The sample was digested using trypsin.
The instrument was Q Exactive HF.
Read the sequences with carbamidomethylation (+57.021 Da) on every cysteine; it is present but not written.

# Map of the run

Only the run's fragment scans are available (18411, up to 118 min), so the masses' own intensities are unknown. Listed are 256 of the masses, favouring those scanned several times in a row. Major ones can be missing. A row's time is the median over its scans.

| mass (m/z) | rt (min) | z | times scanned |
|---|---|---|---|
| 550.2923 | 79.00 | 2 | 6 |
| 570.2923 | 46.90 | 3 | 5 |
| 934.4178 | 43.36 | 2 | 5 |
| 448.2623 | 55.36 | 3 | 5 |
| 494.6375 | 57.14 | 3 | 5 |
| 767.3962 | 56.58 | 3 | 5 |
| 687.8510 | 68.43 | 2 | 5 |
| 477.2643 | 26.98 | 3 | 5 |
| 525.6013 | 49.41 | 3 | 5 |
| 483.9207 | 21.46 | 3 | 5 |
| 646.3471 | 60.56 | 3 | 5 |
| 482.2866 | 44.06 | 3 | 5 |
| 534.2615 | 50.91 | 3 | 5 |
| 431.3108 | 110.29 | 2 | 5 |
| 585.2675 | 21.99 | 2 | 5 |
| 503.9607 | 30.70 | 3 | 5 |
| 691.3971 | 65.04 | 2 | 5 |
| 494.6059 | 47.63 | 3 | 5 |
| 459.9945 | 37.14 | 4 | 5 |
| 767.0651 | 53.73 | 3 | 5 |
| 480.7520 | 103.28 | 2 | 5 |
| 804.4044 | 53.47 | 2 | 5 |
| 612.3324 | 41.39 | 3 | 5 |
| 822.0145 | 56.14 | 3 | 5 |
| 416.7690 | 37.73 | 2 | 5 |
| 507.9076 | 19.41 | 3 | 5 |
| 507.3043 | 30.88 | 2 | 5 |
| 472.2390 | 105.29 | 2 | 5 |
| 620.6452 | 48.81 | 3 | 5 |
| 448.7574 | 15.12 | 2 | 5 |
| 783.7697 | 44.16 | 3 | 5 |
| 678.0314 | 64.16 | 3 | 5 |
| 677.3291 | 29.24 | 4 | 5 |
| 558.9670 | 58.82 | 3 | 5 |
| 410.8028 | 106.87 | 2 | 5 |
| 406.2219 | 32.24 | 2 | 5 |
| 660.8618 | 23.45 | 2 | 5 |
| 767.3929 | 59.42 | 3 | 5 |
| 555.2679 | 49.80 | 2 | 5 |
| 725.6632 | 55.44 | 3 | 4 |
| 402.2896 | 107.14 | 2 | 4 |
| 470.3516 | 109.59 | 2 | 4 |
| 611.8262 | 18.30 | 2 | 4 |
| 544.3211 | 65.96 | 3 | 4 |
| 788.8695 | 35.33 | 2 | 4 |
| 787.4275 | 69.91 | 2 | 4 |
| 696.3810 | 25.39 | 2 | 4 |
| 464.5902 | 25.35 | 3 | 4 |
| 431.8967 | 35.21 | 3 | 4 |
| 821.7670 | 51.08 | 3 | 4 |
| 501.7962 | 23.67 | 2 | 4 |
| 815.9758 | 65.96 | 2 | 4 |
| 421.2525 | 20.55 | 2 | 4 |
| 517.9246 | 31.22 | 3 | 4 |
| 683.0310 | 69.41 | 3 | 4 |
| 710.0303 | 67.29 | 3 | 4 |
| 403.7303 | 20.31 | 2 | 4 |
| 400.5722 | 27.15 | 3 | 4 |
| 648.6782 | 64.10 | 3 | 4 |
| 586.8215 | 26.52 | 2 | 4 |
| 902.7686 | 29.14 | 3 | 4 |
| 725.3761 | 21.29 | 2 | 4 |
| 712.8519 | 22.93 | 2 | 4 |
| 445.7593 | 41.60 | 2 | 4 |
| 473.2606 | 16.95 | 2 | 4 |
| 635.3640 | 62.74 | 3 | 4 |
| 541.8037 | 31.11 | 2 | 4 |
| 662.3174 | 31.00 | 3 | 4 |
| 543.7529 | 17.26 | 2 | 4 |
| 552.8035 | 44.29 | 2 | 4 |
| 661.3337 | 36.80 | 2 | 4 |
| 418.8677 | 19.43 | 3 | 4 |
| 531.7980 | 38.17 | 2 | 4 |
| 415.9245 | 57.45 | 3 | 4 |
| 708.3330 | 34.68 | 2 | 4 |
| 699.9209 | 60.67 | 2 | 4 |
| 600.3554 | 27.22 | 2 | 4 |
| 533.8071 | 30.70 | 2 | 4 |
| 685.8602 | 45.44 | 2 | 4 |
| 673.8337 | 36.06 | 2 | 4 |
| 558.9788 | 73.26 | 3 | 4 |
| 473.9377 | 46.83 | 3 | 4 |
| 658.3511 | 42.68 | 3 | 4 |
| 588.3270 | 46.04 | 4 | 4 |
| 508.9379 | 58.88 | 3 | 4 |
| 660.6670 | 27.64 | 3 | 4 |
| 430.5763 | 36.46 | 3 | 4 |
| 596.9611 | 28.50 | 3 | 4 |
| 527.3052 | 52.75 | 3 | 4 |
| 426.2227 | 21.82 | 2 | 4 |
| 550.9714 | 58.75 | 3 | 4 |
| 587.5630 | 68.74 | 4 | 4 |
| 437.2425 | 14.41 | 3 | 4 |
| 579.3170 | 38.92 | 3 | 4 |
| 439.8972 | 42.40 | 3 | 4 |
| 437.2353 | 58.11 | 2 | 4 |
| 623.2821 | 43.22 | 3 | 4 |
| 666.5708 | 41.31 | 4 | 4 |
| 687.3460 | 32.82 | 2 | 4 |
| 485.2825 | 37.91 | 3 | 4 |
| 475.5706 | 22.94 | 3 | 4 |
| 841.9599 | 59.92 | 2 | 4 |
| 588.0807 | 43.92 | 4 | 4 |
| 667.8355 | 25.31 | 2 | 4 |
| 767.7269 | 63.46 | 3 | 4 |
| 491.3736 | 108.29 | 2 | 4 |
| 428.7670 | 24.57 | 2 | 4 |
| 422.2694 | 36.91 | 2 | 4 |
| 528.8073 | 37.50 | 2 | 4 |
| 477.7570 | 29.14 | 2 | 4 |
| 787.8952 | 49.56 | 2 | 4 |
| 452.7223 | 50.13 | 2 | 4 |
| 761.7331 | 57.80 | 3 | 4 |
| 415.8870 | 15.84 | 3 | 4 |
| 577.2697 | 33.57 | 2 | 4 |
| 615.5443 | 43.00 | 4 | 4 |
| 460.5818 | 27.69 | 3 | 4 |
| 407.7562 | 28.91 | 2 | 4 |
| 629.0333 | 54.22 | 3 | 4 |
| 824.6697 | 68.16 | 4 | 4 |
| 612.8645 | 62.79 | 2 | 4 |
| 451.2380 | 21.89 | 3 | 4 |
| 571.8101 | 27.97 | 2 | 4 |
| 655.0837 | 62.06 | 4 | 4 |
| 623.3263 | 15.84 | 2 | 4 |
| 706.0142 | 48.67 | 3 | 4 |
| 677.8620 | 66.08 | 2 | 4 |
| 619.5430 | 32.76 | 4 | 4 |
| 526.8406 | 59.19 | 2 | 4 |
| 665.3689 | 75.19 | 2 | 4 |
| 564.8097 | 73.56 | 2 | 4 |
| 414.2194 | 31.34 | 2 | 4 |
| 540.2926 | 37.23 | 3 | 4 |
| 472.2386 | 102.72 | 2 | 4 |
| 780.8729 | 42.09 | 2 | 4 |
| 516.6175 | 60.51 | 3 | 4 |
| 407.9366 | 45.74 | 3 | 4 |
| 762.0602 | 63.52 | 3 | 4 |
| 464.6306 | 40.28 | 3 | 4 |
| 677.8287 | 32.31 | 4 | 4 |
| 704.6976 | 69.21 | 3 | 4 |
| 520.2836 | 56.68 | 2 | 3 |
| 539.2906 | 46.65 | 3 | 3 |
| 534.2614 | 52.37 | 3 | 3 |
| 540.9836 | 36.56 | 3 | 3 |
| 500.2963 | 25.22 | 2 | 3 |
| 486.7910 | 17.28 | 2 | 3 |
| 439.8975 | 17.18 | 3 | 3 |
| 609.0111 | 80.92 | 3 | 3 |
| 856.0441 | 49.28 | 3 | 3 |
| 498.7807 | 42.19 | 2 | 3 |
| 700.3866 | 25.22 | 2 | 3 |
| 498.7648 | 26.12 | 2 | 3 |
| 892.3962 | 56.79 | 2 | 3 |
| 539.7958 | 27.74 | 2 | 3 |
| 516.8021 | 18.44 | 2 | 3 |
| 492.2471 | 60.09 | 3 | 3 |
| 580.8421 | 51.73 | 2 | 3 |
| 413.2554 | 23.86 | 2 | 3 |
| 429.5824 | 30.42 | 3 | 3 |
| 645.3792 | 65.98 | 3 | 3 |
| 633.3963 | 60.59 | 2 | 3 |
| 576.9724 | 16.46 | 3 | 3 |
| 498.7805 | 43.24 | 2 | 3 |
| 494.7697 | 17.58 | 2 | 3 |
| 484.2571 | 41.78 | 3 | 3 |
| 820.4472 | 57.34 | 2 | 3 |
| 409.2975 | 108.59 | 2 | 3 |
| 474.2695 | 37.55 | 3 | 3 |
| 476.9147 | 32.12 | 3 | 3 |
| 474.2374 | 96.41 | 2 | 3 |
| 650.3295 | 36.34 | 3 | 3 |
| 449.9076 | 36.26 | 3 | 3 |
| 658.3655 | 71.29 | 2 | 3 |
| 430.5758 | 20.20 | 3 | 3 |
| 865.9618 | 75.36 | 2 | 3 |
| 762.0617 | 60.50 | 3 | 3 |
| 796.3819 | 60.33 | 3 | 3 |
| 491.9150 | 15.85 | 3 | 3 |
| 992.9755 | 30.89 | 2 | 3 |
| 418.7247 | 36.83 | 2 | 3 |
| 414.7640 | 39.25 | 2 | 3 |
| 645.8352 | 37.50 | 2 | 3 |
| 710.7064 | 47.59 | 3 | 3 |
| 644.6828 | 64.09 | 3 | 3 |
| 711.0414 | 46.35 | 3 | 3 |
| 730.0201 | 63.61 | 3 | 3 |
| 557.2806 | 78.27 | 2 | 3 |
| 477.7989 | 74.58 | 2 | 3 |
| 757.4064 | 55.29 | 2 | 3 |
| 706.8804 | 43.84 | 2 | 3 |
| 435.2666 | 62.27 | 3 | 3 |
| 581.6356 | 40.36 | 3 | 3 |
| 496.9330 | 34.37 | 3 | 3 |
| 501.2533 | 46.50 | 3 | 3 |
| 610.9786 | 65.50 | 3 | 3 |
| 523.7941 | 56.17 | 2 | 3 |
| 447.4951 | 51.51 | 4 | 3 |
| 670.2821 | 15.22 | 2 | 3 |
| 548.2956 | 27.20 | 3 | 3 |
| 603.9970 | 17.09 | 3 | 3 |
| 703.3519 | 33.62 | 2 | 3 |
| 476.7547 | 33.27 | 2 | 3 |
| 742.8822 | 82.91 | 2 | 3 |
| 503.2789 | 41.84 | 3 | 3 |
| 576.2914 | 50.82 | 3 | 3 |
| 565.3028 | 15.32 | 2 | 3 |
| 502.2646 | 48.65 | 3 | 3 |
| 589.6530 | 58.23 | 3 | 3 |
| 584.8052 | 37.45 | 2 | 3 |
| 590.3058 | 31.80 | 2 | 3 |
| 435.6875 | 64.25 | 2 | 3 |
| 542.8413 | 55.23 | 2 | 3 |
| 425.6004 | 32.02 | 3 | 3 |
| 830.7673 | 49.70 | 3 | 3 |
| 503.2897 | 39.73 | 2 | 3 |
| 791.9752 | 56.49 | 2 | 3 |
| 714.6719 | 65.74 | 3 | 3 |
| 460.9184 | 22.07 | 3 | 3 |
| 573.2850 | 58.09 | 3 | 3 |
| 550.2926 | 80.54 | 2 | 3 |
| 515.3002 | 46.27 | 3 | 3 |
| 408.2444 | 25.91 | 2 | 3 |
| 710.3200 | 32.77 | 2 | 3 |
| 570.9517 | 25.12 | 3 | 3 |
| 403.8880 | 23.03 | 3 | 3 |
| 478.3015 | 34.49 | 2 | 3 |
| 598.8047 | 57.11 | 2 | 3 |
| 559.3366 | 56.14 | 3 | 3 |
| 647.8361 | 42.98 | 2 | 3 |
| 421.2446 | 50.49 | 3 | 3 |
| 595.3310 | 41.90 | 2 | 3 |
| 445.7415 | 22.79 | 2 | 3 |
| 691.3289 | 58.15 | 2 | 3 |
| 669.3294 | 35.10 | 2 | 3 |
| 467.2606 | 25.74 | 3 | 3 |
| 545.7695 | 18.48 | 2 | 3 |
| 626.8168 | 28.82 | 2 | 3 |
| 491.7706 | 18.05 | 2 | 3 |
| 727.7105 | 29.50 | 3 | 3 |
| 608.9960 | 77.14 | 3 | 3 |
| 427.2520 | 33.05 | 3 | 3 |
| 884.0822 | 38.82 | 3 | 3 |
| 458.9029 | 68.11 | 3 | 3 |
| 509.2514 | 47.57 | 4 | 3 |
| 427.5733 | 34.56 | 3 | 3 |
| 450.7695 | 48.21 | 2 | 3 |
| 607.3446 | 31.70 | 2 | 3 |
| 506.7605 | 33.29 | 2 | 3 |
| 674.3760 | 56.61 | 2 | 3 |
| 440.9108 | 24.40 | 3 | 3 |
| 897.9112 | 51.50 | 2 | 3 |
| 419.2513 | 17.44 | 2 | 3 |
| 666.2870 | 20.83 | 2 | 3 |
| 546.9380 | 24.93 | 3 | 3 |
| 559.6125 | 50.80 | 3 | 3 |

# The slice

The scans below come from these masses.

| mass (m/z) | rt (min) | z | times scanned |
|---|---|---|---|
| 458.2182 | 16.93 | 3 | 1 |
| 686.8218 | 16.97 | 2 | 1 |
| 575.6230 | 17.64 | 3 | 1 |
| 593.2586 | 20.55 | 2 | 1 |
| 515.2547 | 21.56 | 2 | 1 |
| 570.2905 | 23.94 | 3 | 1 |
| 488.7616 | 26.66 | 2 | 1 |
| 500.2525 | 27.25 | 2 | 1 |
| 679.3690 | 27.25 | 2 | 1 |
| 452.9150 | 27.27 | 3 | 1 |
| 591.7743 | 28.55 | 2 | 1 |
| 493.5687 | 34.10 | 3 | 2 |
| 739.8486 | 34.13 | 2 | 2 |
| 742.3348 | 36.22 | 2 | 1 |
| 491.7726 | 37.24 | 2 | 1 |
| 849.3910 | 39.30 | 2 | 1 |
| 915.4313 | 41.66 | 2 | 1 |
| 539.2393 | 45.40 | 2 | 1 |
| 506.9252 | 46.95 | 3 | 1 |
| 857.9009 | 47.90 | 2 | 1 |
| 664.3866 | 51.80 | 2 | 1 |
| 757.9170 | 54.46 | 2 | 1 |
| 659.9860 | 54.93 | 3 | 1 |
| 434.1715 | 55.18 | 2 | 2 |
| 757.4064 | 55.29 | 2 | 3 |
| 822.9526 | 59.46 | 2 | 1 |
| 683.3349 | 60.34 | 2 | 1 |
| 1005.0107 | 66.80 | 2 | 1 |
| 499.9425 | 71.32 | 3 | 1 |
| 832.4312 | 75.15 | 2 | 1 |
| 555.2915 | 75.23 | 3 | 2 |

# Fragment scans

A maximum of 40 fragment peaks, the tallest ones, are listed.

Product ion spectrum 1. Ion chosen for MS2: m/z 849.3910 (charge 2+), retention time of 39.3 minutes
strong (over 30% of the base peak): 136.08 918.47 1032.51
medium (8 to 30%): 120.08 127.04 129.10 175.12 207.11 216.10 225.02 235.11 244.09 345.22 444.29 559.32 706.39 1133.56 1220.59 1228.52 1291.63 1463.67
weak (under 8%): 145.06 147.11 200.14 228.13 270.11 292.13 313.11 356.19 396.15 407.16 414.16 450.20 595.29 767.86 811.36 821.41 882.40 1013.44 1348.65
Annotation: 175.12 = y1; 345.22 = y3; 444.29 = y4; 559.32 = y5; 706.39 = y6; 821.41 = y7; 918.47 = y8; 1032.51 = y9; 1133.56 = y10; 1220.59 = y11; 1291.63 = y12; 1348.65 = y13; 1463.67 = y14; 767.86 = y15^2; 235.11 = b2; 407.16 = b4; 207.11 = a2; 216.10 = int. TN; 244.09 = int. AN[Deamidated]G; 120.08 = immonium F; 136.08 = immonium Y
Ranked matches:
1) YAN[Deamidated]GASTNPDFDVVAR, probability 99%

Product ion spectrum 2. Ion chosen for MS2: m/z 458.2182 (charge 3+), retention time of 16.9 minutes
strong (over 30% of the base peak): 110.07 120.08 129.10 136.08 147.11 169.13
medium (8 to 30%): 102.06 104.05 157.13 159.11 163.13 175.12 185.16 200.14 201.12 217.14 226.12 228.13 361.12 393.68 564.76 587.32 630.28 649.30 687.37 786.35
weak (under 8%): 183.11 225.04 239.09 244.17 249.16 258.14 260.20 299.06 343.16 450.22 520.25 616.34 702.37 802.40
Annotation: 147.11 = y1; 520.25 = y4; 649.30 = y5; 786.35 = y6; 393.68 = y6^2; 450.22 = y7^2; 564.76 = y9^2; 630.28 = y10^2; 129.10 = y1-18; 217.14 = a2; 343.16 = int. NDI; 361.12 = int. MND; 102.06 = immonium E; 104.05 = immonium M; 110.07 = immonium H
Ranked matches:
1) IMNDIHENCVK, probability 99%

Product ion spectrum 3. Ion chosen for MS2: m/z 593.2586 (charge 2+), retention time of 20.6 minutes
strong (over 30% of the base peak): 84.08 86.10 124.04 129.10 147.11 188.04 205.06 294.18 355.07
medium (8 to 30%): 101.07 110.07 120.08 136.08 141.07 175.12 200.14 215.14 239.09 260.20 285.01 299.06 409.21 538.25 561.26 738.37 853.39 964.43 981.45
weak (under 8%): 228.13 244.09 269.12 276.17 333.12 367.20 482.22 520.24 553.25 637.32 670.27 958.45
Annotation: 147.11 = y1; 294.18 = y2; 409.21 = y3; 538.25 = y4; 637.32 = y5; 738.37 = y6; 853.39 = y7; 981.45 = y8; 205.06 = b2; 333.12 = b3; 129.10 = y1-18; 276.17 = y2-18; 520.24 = y4-18; 964.43 = y8-17; 482.22 = y8-18^2; 141.07 = b2-64; 269.12 = b3-64; 561.26 = precursor-64^2; 84.08 = immonium K-17; 101.07 = immonium Q; 120.08 = immonium F
Ranked matches:
1) GM[Oxidation]QDTVEDFK, probability 99%

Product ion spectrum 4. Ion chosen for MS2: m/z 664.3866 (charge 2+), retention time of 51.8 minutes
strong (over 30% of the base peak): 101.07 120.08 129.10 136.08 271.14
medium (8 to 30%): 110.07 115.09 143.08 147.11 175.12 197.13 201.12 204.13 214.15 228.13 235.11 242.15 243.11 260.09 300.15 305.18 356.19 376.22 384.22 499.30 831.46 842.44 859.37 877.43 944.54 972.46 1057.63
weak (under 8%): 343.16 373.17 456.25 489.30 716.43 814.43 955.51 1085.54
Annotation: 147.11 = y1; 204.13 = y2; 305.18 = y3; 376.22 = y4; 489.30 = y5; 716.43 = y7; 831.46 = y8; 944.54 = y9; 1057.63 = y10; 143.08 = b2; 271.14 = b3; 384.22 = b4; 129.10 = y1-18; 814.43 = y8-17; 115.09 = a2; 343.16 = int. LDN; 456.25 = int. ILDN; 101.07 = immonium Q
Ranked matches:
1) AAQILDNLIATGK, probability 99%

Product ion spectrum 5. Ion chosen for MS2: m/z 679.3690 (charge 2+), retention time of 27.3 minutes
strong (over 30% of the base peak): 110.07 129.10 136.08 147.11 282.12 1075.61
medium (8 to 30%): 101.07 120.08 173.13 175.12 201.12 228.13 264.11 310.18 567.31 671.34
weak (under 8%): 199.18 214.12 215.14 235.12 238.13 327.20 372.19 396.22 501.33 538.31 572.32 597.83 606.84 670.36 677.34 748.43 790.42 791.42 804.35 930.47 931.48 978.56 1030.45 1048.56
Annotation: 147.11 = y1; 310.18 = y2; 567.31 = y5; 978.56 = y9; 1075.61 = y10; 538.31 = y10^2; 606.84 = y11^2; 282.12 = b3; 677.34 = b7; 790.42 = b8; 129.10 = y1-18; 597.83 = y11-18^2; 264.11 = b3-18; 930.47 = b10-18; 670.36 = precursor-17^2; 173.13 = int. TV-28; 201.12 = int. TV; 228.13 = int. NL; 235.12 = int. HP; 396.22 = int. PANL; 110.07 = immonium H; 136.08 = immonium Y; 791.42 = b8 M+1; 931.48 = b10-18 M+1
Ranked matches:
1) SGHPANLLGTVYK with an M+1 precursor, probability 99%

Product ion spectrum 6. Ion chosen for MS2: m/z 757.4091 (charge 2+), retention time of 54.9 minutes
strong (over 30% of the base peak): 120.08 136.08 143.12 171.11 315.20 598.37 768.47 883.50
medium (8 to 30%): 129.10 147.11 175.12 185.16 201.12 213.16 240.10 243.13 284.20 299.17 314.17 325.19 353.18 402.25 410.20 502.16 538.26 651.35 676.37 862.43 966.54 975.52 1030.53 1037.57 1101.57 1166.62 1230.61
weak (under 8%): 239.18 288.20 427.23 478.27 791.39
Annotation: 175.12 = y1; 288.20 = y2; 402.25 = y3; 598.37 = y5; 768.47 = y7; 883.50 = y8; 1030.53 = y9; 1101.57 = y10; 1230.61 = y11; 171.11 = b2; 284.20 = b3; 966.54 = y9-64; 1037.57 = y10-64; 1166.62 = y11-64; 143.12 = a2; 243.13 = int. LE; 314.17 = int. LEA
Ranked matches:
1) GILEAM[Oxidation]DGLPVNIR, probability 99%

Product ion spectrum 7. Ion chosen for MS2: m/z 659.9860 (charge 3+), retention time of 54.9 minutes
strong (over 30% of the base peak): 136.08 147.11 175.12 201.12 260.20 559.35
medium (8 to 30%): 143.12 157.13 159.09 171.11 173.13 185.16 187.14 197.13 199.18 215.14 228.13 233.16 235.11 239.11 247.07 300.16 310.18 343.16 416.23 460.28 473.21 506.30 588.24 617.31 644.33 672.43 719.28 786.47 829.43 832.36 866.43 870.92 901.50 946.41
Annotation: 147.11 = y1; 260.20 = y2; 460.28 = y4; 559.35 = y5; 672.43 = y6; 786.47 = y7; 901.50 = y8; 866.43 = y15^2; 247.07 = b2; 719.28 = b6; 832.36 = b7; 946.41 = b8; 300.16 = int. VAE; 343.16 = int. DLN; 473.21 = int. DNSR
Ranked matches:
1) MDNSRDLNMDNIVAEIK, probability 99%

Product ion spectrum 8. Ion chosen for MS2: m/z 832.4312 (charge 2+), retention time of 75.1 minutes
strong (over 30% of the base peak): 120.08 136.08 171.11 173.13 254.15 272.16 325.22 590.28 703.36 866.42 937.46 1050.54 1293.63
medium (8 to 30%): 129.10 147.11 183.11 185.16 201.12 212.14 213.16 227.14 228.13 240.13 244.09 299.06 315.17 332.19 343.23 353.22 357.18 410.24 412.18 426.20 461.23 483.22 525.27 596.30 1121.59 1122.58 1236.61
Annotation: 147.11 = y1; 332.19 = y3; 461.23 = y4; 590.28 = y5; 703.36 = y6; 866.42 = y7; 937.46 = y8; 1050.54 = y9; 1121.59 = y10; 1236.61 = y11; 1293.63 = y12; 171.11 = b2; 272.16 = b3; 129.10 = y1-18; 201.12 = y2-17; 315.17 = y3-17; 254.15 = b3-18; 353.22 = b4-18; 410.24 = b5-18; 525.27 = b6-18; 596.30 = b7-18; 244.09 = int. EN; 357.18 = int. GDAI; 136.08 = immonium Y; 1122.58 = y10 M+1
Ranked matches:
1) IGTVGDAIAYIEENAK, probability 99%

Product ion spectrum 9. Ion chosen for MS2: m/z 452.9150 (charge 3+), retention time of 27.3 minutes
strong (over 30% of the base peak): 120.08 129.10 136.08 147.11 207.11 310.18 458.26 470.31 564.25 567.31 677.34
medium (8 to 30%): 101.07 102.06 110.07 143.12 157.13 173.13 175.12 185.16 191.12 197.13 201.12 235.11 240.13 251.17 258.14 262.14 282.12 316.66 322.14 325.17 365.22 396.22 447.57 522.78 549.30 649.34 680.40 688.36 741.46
Annotation: 147.11 = y1; 310.18 = y2; 567.31 = y5; 680.40 = y6; 282.12 = b3; 564.25 = b6; 677.34 = b7; 129.10 = y1-18; 549.30 = y5-18; 649.34 = a7; 240.13 = int. GTV-18; 258.14 = int. GTV; 396.22 = int. PANL; 110.07 = immonium H; 136.08 = immonium Y
Ranked matches:
1) SGHPANLLGTVYK, probability 99%

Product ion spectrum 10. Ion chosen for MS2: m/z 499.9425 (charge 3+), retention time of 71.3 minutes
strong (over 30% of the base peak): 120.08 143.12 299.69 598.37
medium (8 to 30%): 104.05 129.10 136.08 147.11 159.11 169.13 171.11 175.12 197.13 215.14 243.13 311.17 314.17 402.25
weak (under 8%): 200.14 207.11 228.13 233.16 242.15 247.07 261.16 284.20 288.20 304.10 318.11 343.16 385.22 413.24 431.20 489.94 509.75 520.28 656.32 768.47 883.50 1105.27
Against scan 6, this peptide measures about 16.00 Da lighter. The peaks in common include that scan's b2, b3, y1, y2, y3, y5, y7 and y8.
Annotation: 175.12 = y1; 288.20 = y2; 402.25 = y3; 598.37 = y5; 299.69 = y5^2; 768.47 = y7; 883.50 = y8; 171.11 = b2; 284.20 = b3; 413.24 = b4; 385.22 = y3-17; 143.12 = a2; 169.13 = int. PV-28; 197.13 = int. PV; 200.14 = int. NI-28; 215.14 = int. LE-28; 228.13 = int. NI; 243.13 = int. LE; 247.07 = int. MD; 304.10 = int. MDG; 311.17 = int. PVN; 314.17 = int. LEA; 318.11 = int. AMD; 104.05 = immonium M
Ranked matches:
1) GILEAMDGLPVNIR, probability 99%

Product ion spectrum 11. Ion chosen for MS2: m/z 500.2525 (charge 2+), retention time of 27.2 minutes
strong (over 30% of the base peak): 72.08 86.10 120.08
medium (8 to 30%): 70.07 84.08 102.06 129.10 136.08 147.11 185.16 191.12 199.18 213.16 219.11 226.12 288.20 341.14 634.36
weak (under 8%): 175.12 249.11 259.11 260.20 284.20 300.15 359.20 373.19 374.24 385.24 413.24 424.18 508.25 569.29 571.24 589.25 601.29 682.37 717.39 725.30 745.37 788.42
Annotation: 147.11 = y1; 260.20 = y2; 374.24 = y4; 634.36 = y6; 219.11 = b2; 129.10 = y1-18; 717.39 = y7-64; 191.12 = a2; 70.07 = immonium P; 84.08 = immonium K-17; 86.10 = immonium L/I; 120.08 = immonium F; 136.08 = immonium Y
Ranked matches:
1) AFM[Oxidation]PYGGIK, probability 75%

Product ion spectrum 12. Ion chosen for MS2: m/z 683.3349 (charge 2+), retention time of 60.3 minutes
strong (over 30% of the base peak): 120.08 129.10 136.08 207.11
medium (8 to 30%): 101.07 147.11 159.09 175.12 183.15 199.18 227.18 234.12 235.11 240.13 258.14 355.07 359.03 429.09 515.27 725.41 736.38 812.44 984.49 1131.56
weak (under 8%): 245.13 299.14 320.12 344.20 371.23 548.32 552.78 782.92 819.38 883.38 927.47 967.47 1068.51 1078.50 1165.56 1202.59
Annotation: 175.12 = y1; 515.27 = y4; 725.41 = y6; 812.44 = y7; 927.47 = y8; 984.49 = y9; 1131.56 = y10; 1202.59 = y11; 235.11 = b2; 967.47 = y9-17; 207.11 = a2; 320.12 = int. FGD; 120.08 = immonium F; 136.08 = immonium Y; 159.09 = immonium W
Ranked matches:
1) YAFGDSPLGPWR, probability 99%

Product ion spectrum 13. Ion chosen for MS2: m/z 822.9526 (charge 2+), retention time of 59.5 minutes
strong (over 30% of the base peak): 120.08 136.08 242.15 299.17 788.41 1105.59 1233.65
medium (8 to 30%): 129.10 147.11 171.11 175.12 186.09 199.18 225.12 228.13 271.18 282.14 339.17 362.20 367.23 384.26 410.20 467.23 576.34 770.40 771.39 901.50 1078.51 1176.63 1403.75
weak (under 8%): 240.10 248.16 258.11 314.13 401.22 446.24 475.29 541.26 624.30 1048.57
Annotation: nothing assigned
Ranked matches: no confident match

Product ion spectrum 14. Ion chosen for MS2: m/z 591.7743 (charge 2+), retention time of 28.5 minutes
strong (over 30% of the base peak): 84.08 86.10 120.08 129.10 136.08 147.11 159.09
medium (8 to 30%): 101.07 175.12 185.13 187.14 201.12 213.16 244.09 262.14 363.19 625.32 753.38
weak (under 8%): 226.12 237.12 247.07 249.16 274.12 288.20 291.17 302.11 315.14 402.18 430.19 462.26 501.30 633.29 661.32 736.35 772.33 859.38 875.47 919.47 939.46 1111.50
Annotation: 147.11 = y1; 262.14 = y2; 363.19 = y3; 462.26 = y4; 625.32 = y5; 753.38 = y6; 939.46 = y7; 1111.50 = y9; 244.09 = b3; 129.10 = y1-18; 736.35 = y6-17; 101.07 = a2; 84.08 = immonium K-17; 136.08 = immonium Y; 159.09 = immonium W
Ranked matches:
1) AGDWQYVTDK, probability 99%

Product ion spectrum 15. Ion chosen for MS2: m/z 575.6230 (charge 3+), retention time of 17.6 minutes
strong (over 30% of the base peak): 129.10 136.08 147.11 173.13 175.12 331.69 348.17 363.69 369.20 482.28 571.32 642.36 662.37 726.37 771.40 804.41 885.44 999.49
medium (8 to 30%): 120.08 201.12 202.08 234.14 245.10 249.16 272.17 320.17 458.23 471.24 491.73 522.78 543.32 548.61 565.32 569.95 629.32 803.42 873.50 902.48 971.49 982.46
Annotation: 175.12 = y1; 369.20 = y3; 482.28 = y4; 629.32 = y5; 726.37 = y6; 363.69 = y6^2; 458.23 = b4; 571.32 = b5; 642.36 = b6; 771.40 = b7; 885.44 = b8; 999.49 = b9; 565.32 = y5-64; 662.37 = y6-64; 331.69 = y6-64^2; 120.08 = b2-17^2; 982.46 = b9-17; 491.73 = b9-17^2; 543.32 = a5; 971.49 = a9; 569.95 = precursor-17^3; 173.13 = int. SL-28; 201.12 = int. SL; 245.10 = int. PM[Oxidation]
Ranked matches:
1) RVDSLAENNPM[Oxidation]LGHR, probability 99%

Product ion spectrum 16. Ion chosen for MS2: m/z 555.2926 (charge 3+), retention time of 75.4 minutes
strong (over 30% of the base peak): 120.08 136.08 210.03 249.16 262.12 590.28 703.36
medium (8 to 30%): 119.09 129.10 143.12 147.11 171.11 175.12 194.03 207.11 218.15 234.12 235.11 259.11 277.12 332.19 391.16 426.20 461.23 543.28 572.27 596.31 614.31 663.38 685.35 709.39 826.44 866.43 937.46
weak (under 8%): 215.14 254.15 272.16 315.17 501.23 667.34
Same neutral mass as scan 8, in a different charge state and at about the same time. The peaks in common include scan 8's b3, y1, y3, y4, y5, y6, y7 and y8.
Annotation: 147.11 = y1; 218.15 = y2; 332.19 = y3; 461.23 = y4; 590.28 = y5; 703.36 = y6; 866.43 = y7; 937.46 = y8; 171.11 = b2; 272.16 = b3; 543.28 = b6; 614.31 = b7; 129.10 = y1-18; 315.17 = y3-17; 572.27 = y5-18; 685.35 = y6-18; 254.15 = b3-18; 596.31 = b7-18; 709.39 = b8-18; 143.12 = a2; 207.11 = int. AY-28; 235.11 = int. AY; 136.08 = immonium Y
Ranked matches:
1) IGTVGDAIAYIEENAK, probability 99%

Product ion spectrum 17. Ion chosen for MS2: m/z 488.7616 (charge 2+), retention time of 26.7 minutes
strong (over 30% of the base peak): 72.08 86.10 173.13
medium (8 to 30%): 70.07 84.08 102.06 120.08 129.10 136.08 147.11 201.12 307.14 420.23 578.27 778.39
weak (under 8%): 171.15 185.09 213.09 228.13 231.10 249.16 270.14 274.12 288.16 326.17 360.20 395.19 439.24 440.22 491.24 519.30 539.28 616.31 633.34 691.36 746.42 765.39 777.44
Annotation: 147.11 = y1; 307.14 = y2; 420.23 = y3; 519.30 = y4; 633.34 = y5; 746.42 = y6; 231.10 = b2; 129.10 = y1-18; 616.31 = y5-17; 213.09 = b2-18; 326.17 = b3-18; 440.22 = b4-18; 539.28 = b5-18; 102.06 = a1; 228.13 = int. LN; 274.12 = int. LC; 72.08 = immonium V; 84.08 = immonium K-17; 86.10 = immonium L/I
Ranked matches:
1) ETLNVLCK, probability 99%

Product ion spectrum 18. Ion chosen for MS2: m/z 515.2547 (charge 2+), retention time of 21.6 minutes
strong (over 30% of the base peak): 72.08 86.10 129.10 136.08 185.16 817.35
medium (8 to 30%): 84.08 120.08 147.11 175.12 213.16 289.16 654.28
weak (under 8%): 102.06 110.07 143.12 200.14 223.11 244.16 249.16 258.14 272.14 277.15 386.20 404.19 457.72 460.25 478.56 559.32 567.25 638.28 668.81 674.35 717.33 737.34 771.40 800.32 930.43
Annotation: 175.12 = y1; 289.16 = y2; 404.19 = y3; 567.25 = y4; 654.28 = y5; 817.35 = y6; 930.43 = y7; 213.16 = b2; 272.14 = y2-17; 800.32 = y6-17; 185.16 = a2; 249.16 = int. LY-28; 277.15 = int. LY; 72.08 = immonium V; 86.10 = immonium L/I; 136.08 = immonium Y
Ranked matches:
1) VLYSYDNR, probability 99%

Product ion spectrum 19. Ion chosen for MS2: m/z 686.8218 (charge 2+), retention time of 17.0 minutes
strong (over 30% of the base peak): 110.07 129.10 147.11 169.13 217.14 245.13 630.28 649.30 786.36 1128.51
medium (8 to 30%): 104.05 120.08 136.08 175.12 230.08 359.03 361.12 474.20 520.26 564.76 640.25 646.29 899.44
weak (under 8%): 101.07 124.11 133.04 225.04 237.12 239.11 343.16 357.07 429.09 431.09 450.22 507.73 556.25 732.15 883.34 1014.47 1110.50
Same neutral mass as scan 2, at another charge and at about the same time. Shared peaks include that scan's y1, y4, y5, y6, y7^2, y9^2 and y10^2.
Annotation: 147.11 = y1; 520.26 = y4; 649.30 = y5; 786.36 = y6; 899.44 = y7; 450.22 = y7^2; 1014.47 = y8; 507.73 = y8^2; 1128.51 = y9; 564.76 = y9^2; 630.28 = y10^2; 245.13 = b2; 474.20 = b4; 129.10 = y1-18; 1110.50 = y9-18; 556.25 = y9-17^2; 217.14 = a2; 230.08 = int. ND; 343.16 = int. NDI; 361.12 = int. MND; 104.05 = immonium M; 110.07 = immonium H; 133.04 = immonium C(cam)
Ranked matches:
1) IMNDIHENCVK, probability 99%

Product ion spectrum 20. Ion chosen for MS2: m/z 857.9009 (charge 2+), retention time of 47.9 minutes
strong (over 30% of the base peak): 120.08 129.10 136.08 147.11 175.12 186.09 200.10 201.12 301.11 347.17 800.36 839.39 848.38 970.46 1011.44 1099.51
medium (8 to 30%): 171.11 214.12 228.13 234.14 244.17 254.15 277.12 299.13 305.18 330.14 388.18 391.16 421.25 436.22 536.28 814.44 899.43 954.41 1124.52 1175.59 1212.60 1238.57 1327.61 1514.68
Annotation: 147.11 = y1; 234.14 = y2; 305.18 = y3; 436.22 = y4; 800.36 = y7; 899.43 = y8; 970.46 = y9; 1099.51 = y10; 1212.60 = y11; 1327.61 = y12; 388.18 = b4; 129.10 = y1-18; 299.13 = b3-18; 301.11 = int. NAD; 136.08 = immonium Y
Ranked matches:
1) TTNADLEAVSNYMASK, probability 99%

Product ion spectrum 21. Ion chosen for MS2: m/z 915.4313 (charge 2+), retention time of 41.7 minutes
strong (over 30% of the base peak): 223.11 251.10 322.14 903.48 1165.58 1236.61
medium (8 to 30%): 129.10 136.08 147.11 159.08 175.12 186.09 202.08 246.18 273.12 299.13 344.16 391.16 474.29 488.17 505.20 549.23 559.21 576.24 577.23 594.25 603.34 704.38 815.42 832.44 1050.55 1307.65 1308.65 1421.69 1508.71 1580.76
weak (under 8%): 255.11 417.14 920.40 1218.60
Annotation: 147.11 = y1; 246.18 = y2; 474.29 = y4; 603.34 = y5; 704.38 = y6; 832.44 = y7; 903.48 = y8; 1050.55 = y9; 1165.58 = y10; 1236.61 = y11; 1307.65 = y12; 1421.69 = y13; 1508.71 = y14; 251.10 = b2; 322.14 = b3; 594.25 = b6; 129.10 = y1-18; 815.42 = y7-17; 1218.60 = y11-18; 391.16 = b4-18; 505.20 = b5-18; 576.24 = b6-18; 577.23 = b6-17; 223.11 = a2; 159.08 = int. AS; 186.09 = int. NA; 202.08 = int. SN; 255.11 = int. ASN-18; 273.12 = int. ASN; 344.16 = int. ASNA; 136.08 = immonium Y; 1308.65 = y12 M+1
Ranked matches:
1) SYASNAADFAQTEEVVK, probability 99%

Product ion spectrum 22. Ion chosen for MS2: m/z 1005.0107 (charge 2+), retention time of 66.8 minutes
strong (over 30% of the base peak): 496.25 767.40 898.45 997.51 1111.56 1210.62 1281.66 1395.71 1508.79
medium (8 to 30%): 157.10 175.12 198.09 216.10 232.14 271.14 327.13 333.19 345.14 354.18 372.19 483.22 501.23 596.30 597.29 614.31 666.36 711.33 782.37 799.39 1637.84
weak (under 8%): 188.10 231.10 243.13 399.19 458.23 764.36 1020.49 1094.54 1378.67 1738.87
Annotation: 175.12 = y1; 232.14 = y2; 333.19 = y3; 496.25 = y4; 666.36 = y6; 767.40 = y7; 997.51 = y9; 1210.62 = y11; 1281.66 = y12; 1395.71 = y13; 1508.79 = y14; 1637.84 = y15; 1738.87 = y16; 157.10 = b2; 271.14 = b3; 372.19 = b4; 501.23 = b5; 614.31 = b6; 799.39 = b8; 1378.67 = y13-17; 354.18 = b4-18; 483.22 = b5-18; 596.30 = b6-18; 597.29 = b6-17; 711.33 = b7-17; 782.37 = b8-17; 188.10 = int. NT-28; 198.09 = int. NT-18; 216.10 = int. NT; 231.10 = int. TE; 243.13 = int. EL; 327.13 = int. NTE-18; 345.14 = int. NTE; 458.23 = int. NTEL
Ranked matches:
1) GVNTELNAVNVMTGIYTGR, probability 99%

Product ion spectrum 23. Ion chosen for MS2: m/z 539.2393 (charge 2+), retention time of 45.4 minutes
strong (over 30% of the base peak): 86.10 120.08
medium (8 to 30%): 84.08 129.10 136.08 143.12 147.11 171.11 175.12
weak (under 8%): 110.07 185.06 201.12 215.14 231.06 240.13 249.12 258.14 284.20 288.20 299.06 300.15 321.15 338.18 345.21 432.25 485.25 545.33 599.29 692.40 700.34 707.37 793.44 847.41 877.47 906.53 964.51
Annotation: 175.12 = y1; 338.18 = y2; 485.25 = y3; 599.29 = y4; 700.34 = y5; 847.41 = y6; 231.06 = b2; 321.15 = y2-17; 120.08 = immonium F; 136.08 = immonium Y
Ranked matches:
1) DDFTNFYR, probability 90%

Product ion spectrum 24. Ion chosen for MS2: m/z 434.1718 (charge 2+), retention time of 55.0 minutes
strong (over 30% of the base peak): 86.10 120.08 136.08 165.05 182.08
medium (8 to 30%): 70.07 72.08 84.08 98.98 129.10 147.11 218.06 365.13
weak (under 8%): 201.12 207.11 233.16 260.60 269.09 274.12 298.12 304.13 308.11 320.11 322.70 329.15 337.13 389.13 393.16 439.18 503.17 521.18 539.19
Annotation: 182.08 = y1; 329.15 = y2; 218.06 = b2; 365.13 = b3; 539.19 = b5; 521.18 = b5-18; 337.13 = a3; 120.08 = immonium F; 136.08 = immonium Y
Ranked matches:
1) CGFSSFY, probability 95%

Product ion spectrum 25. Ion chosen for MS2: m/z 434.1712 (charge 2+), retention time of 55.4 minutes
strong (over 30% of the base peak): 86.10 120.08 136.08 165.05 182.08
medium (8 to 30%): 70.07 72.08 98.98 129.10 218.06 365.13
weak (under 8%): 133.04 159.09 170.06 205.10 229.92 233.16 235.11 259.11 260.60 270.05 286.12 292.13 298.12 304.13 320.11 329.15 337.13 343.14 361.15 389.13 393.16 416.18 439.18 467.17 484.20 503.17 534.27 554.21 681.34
The same precursor as scan 24 and at about the same time. The peaks in common include scan 24's b2, b3, y1 and y2.
Annotation: 182.08 = y1; 329.15 = y2; 416.18 = y3; 218.06 = b2; 365.13 = b3; 133.04 = a1; 337.13 = a3; 205.10 = int. GF; 235.11 = int. FS; 292.13 = int. GFS; 120.08 = immonium F; 136.08 = immonium Y
Ranked matches:
1) CGFSSFY, probability 90%

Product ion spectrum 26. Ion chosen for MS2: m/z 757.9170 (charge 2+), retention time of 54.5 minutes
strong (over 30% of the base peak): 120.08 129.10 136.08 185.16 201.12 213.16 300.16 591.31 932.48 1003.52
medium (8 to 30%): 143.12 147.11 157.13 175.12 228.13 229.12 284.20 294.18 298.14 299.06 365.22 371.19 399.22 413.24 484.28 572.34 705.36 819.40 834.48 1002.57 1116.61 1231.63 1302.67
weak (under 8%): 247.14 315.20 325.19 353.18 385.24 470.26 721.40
Annotation: nothing assigned
Ranked matches: none found

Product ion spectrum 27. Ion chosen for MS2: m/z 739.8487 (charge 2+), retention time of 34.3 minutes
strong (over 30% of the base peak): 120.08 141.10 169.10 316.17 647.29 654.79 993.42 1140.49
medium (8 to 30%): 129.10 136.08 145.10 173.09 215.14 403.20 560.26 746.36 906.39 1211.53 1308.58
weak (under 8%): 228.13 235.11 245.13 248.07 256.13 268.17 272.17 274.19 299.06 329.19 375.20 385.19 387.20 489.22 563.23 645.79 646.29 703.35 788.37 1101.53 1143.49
Annotation: 272.17 = y2; 329.19 = y3; 489.22 = y4; 560.26 = y5; 647.29 = y6; 746.36 = y7; 906.39 = y8; 993.42 = y9; 1140.49 = y10; 1211.53 = y11; 1308.58 = y12; 654.79 = y12^2; 268.17 = b3; 645.79 = y12-18^2; 141.10 = int. PA-28; 169.10 = int. PA; 235.11 = int. FS; 248.07 = int. SC; 316.17 = int. PAF; 403.20 = int. PAFS; 563.23 = int. PAFSC; 120.08 = immonium F; 646.29 = y12-18^2 M+1
Ranked matches:
1) AVPAFSCVSACGPR, probability 99%

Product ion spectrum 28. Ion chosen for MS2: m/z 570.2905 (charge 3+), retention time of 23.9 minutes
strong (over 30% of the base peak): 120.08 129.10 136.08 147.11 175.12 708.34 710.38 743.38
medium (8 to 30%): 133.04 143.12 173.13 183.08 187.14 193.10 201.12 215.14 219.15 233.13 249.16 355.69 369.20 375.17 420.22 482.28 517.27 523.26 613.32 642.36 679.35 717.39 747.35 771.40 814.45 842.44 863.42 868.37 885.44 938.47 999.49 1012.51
Compared with scan 15, the neutral mass is about 16.00 Da lighter. Recurring here: scan 15's b6, b7, b8, b9, y1, y3 and y4. Moved by the same mass, divided by the ion's charge: scan 15's y5 to 613.32, y6 to 710.38, y6^2 to 355.69.
Annotation: 175.12 = y1; 369.20 = y3; 482.28 = y4; 613.32 = y5; 710.38 = y6; 355.69 = y6^2; 938.47 = y8; 642.36 = b6; 771.40 = b7; 885.44 = b8; 999.49 = b9; 233.13 = y4-17^2; 120.08 = b2-17^2
Ranked matches:
1) RVDSLAENNPMLGHR, probability 99%

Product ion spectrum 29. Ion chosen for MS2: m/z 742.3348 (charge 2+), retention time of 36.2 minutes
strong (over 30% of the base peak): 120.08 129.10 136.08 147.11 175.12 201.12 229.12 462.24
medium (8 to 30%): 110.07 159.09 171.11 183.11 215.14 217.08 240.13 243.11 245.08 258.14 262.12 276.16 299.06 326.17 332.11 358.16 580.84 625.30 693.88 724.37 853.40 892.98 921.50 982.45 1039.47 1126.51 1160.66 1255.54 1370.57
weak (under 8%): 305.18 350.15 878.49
Annotation: 147.11 = y1; 276.16 = y2; 462.24 = y3; 625.30 = y4; 724.37 = y5; 853.40 = y6; 982.45 = y7; 1039.47 = y8; 1126.51 = y9; 1255.54 = y10; 1370.57 = y11; 229.12 = b2; 358.16 = b3; 129.10 = y1-18; 258.14 = y2-18; 201.12 = a2; 217.08 = int. ES; 245.08 = int. DE; 332.11 = int. DES; 350.15 = int. YW; 136.08 = immonium Y; 159.09 = immonium W
Ranked matches:
1) IDESGEEVYWEK, probability 99%

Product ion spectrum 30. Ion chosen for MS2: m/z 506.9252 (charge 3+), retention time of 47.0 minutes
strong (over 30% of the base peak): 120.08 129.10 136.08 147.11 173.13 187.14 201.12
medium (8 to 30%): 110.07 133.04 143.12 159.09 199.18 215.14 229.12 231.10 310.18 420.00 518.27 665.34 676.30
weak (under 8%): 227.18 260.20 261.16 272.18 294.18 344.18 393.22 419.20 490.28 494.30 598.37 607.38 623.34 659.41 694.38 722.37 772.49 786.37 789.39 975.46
Annotation: 147.11 = y1; 310.18 = y2; 676.30 = y6; 789.39 = y7; 975.46 = y8; 201.12 = b2; 129.10 = y1-18; 173.13 = a2; 344.18 = int. ITE; 110.07 = immonium H; 136.08 = immonium Y; 159.09 = immonium W
Ranked matches:
1) SITELWLGGDHYK, probability 99%

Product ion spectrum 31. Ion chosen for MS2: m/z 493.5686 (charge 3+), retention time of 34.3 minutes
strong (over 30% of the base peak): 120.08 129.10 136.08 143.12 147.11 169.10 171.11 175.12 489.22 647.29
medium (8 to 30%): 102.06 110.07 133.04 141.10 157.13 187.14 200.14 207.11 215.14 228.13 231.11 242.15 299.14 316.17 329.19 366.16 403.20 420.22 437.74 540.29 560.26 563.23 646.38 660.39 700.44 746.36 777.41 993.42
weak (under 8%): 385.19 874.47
Same neutral mass as scan 27, in a different charge state and at about the same time. The peaks in common include that scan's y3, y4, y5, y6, y7 and y9.
Annotation: 175.12 = y1; 329.19 = y3; 489.22 = y4; 560.26 = y5; 647.29 = y6; 746.36 = y7; 993.42 = y9; 171.11 = b2; 143.12 = a2; 141.10 = int. PA-28; 169.10 = int. PA; 316.17 = int. PAF; 403.20 = int. PAFS; 563.23 = int. PAFSC; 120.08 = immonium F; 133.04 = immonium C(cam)
Ranked matches:
1) AVPAFSCVSACGPR, probability 99%

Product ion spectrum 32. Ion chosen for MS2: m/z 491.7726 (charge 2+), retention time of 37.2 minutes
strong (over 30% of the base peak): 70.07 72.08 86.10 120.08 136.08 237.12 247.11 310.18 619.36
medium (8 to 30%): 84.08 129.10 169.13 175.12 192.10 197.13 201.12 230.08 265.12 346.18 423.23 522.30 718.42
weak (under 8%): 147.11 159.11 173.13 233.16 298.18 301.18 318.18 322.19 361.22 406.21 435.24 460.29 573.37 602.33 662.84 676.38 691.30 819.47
Annotation: 175.12 = y1; 322.19 = y2; 423.23 = y3; 522.30 = y4; 619.36 = y5; 310.18 = y5^2; 718.42 = y6; 819.47 = y7; 265.12 = b2; 406.21 = y3-17; 602.33 = y5-17; 301.18 = y5-18^2; 247.11 = b2-18; 346.18 = b3-18; 237.12 = a2; 169.13 = int. VP-28; 173.13 = int. TV-28; 197.13 = int. VP; 201.12 = int. TV; 298.18 = int. TVP; 70.07 = immonium P; 72.08 = immonium V; 120.08 = immonium F; 136.08 = immonium Y
Ranked matches:
1) YTVPVTFR, probability 99%

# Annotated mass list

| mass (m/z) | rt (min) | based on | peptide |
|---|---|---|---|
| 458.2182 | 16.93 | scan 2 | IMNDIHENCVK |
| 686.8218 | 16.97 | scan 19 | IMNDIHENCVK |
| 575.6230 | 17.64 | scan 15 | RVDSLAENNPM[Oxidation]LGHR |
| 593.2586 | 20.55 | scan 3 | GM[Oxidation]QDTVEDFK |
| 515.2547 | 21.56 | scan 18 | VLYSYDNR |
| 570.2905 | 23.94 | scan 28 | RVDSLAENNPMLGHR |
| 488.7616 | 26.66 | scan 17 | ETLNVLCK |
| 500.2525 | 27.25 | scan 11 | AFM[Oxidation]PYGGIK (uncertain) |
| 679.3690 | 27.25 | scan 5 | SGHPANLLGTVYK with an M+1 precursor |
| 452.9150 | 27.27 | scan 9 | SGHPANLLGTVYK |
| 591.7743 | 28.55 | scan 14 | AGDWQYVTDK |
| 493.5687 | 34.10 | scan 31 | AVPAFSCVSACGPR |
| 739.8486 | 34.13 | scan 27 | AVPAFSCVSACGPR |
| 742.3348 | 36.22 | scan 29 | IDESGEEVYWEK |
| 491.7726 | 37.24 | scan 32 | YTVPVTFR |
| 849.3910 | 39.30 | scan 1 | YAN[Deamidated]GASTNPDFDVVAR |
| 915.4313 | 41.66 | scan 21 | SYASNAADFAQTEEVVK |
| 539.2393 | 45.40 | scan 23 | DDFTNFYR |
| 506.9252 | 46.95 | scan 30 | SITELWLGGDHYK |
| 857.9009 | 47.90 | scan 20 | TTNADLEAVSNYMASK |
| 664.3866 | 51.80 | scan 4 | AAQILDNLIATGK |
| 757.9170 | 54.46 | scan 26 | not assigned |
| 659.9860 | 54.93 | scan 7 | MDNSRDLNMDNIVAEIK |
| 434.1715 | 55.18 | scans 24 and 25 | CGFSSFY |
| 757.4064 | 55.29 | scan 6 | GILEAM[Oxidation]DGLPVNIR |
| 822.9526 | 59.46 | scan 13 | not assigned |
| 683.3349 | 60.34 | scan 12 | YAFGDSPLGPWR |
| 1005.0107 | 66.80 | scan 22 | GVNTELNAVNVMTGIYTGR |
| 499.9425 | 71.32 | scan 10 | GILEAMDGLPVNIR |
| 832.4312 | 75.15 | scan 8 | IGTVGDAIAYIEENAK |
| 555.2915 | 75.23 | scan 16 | IGTVGDAIAYIEENAK |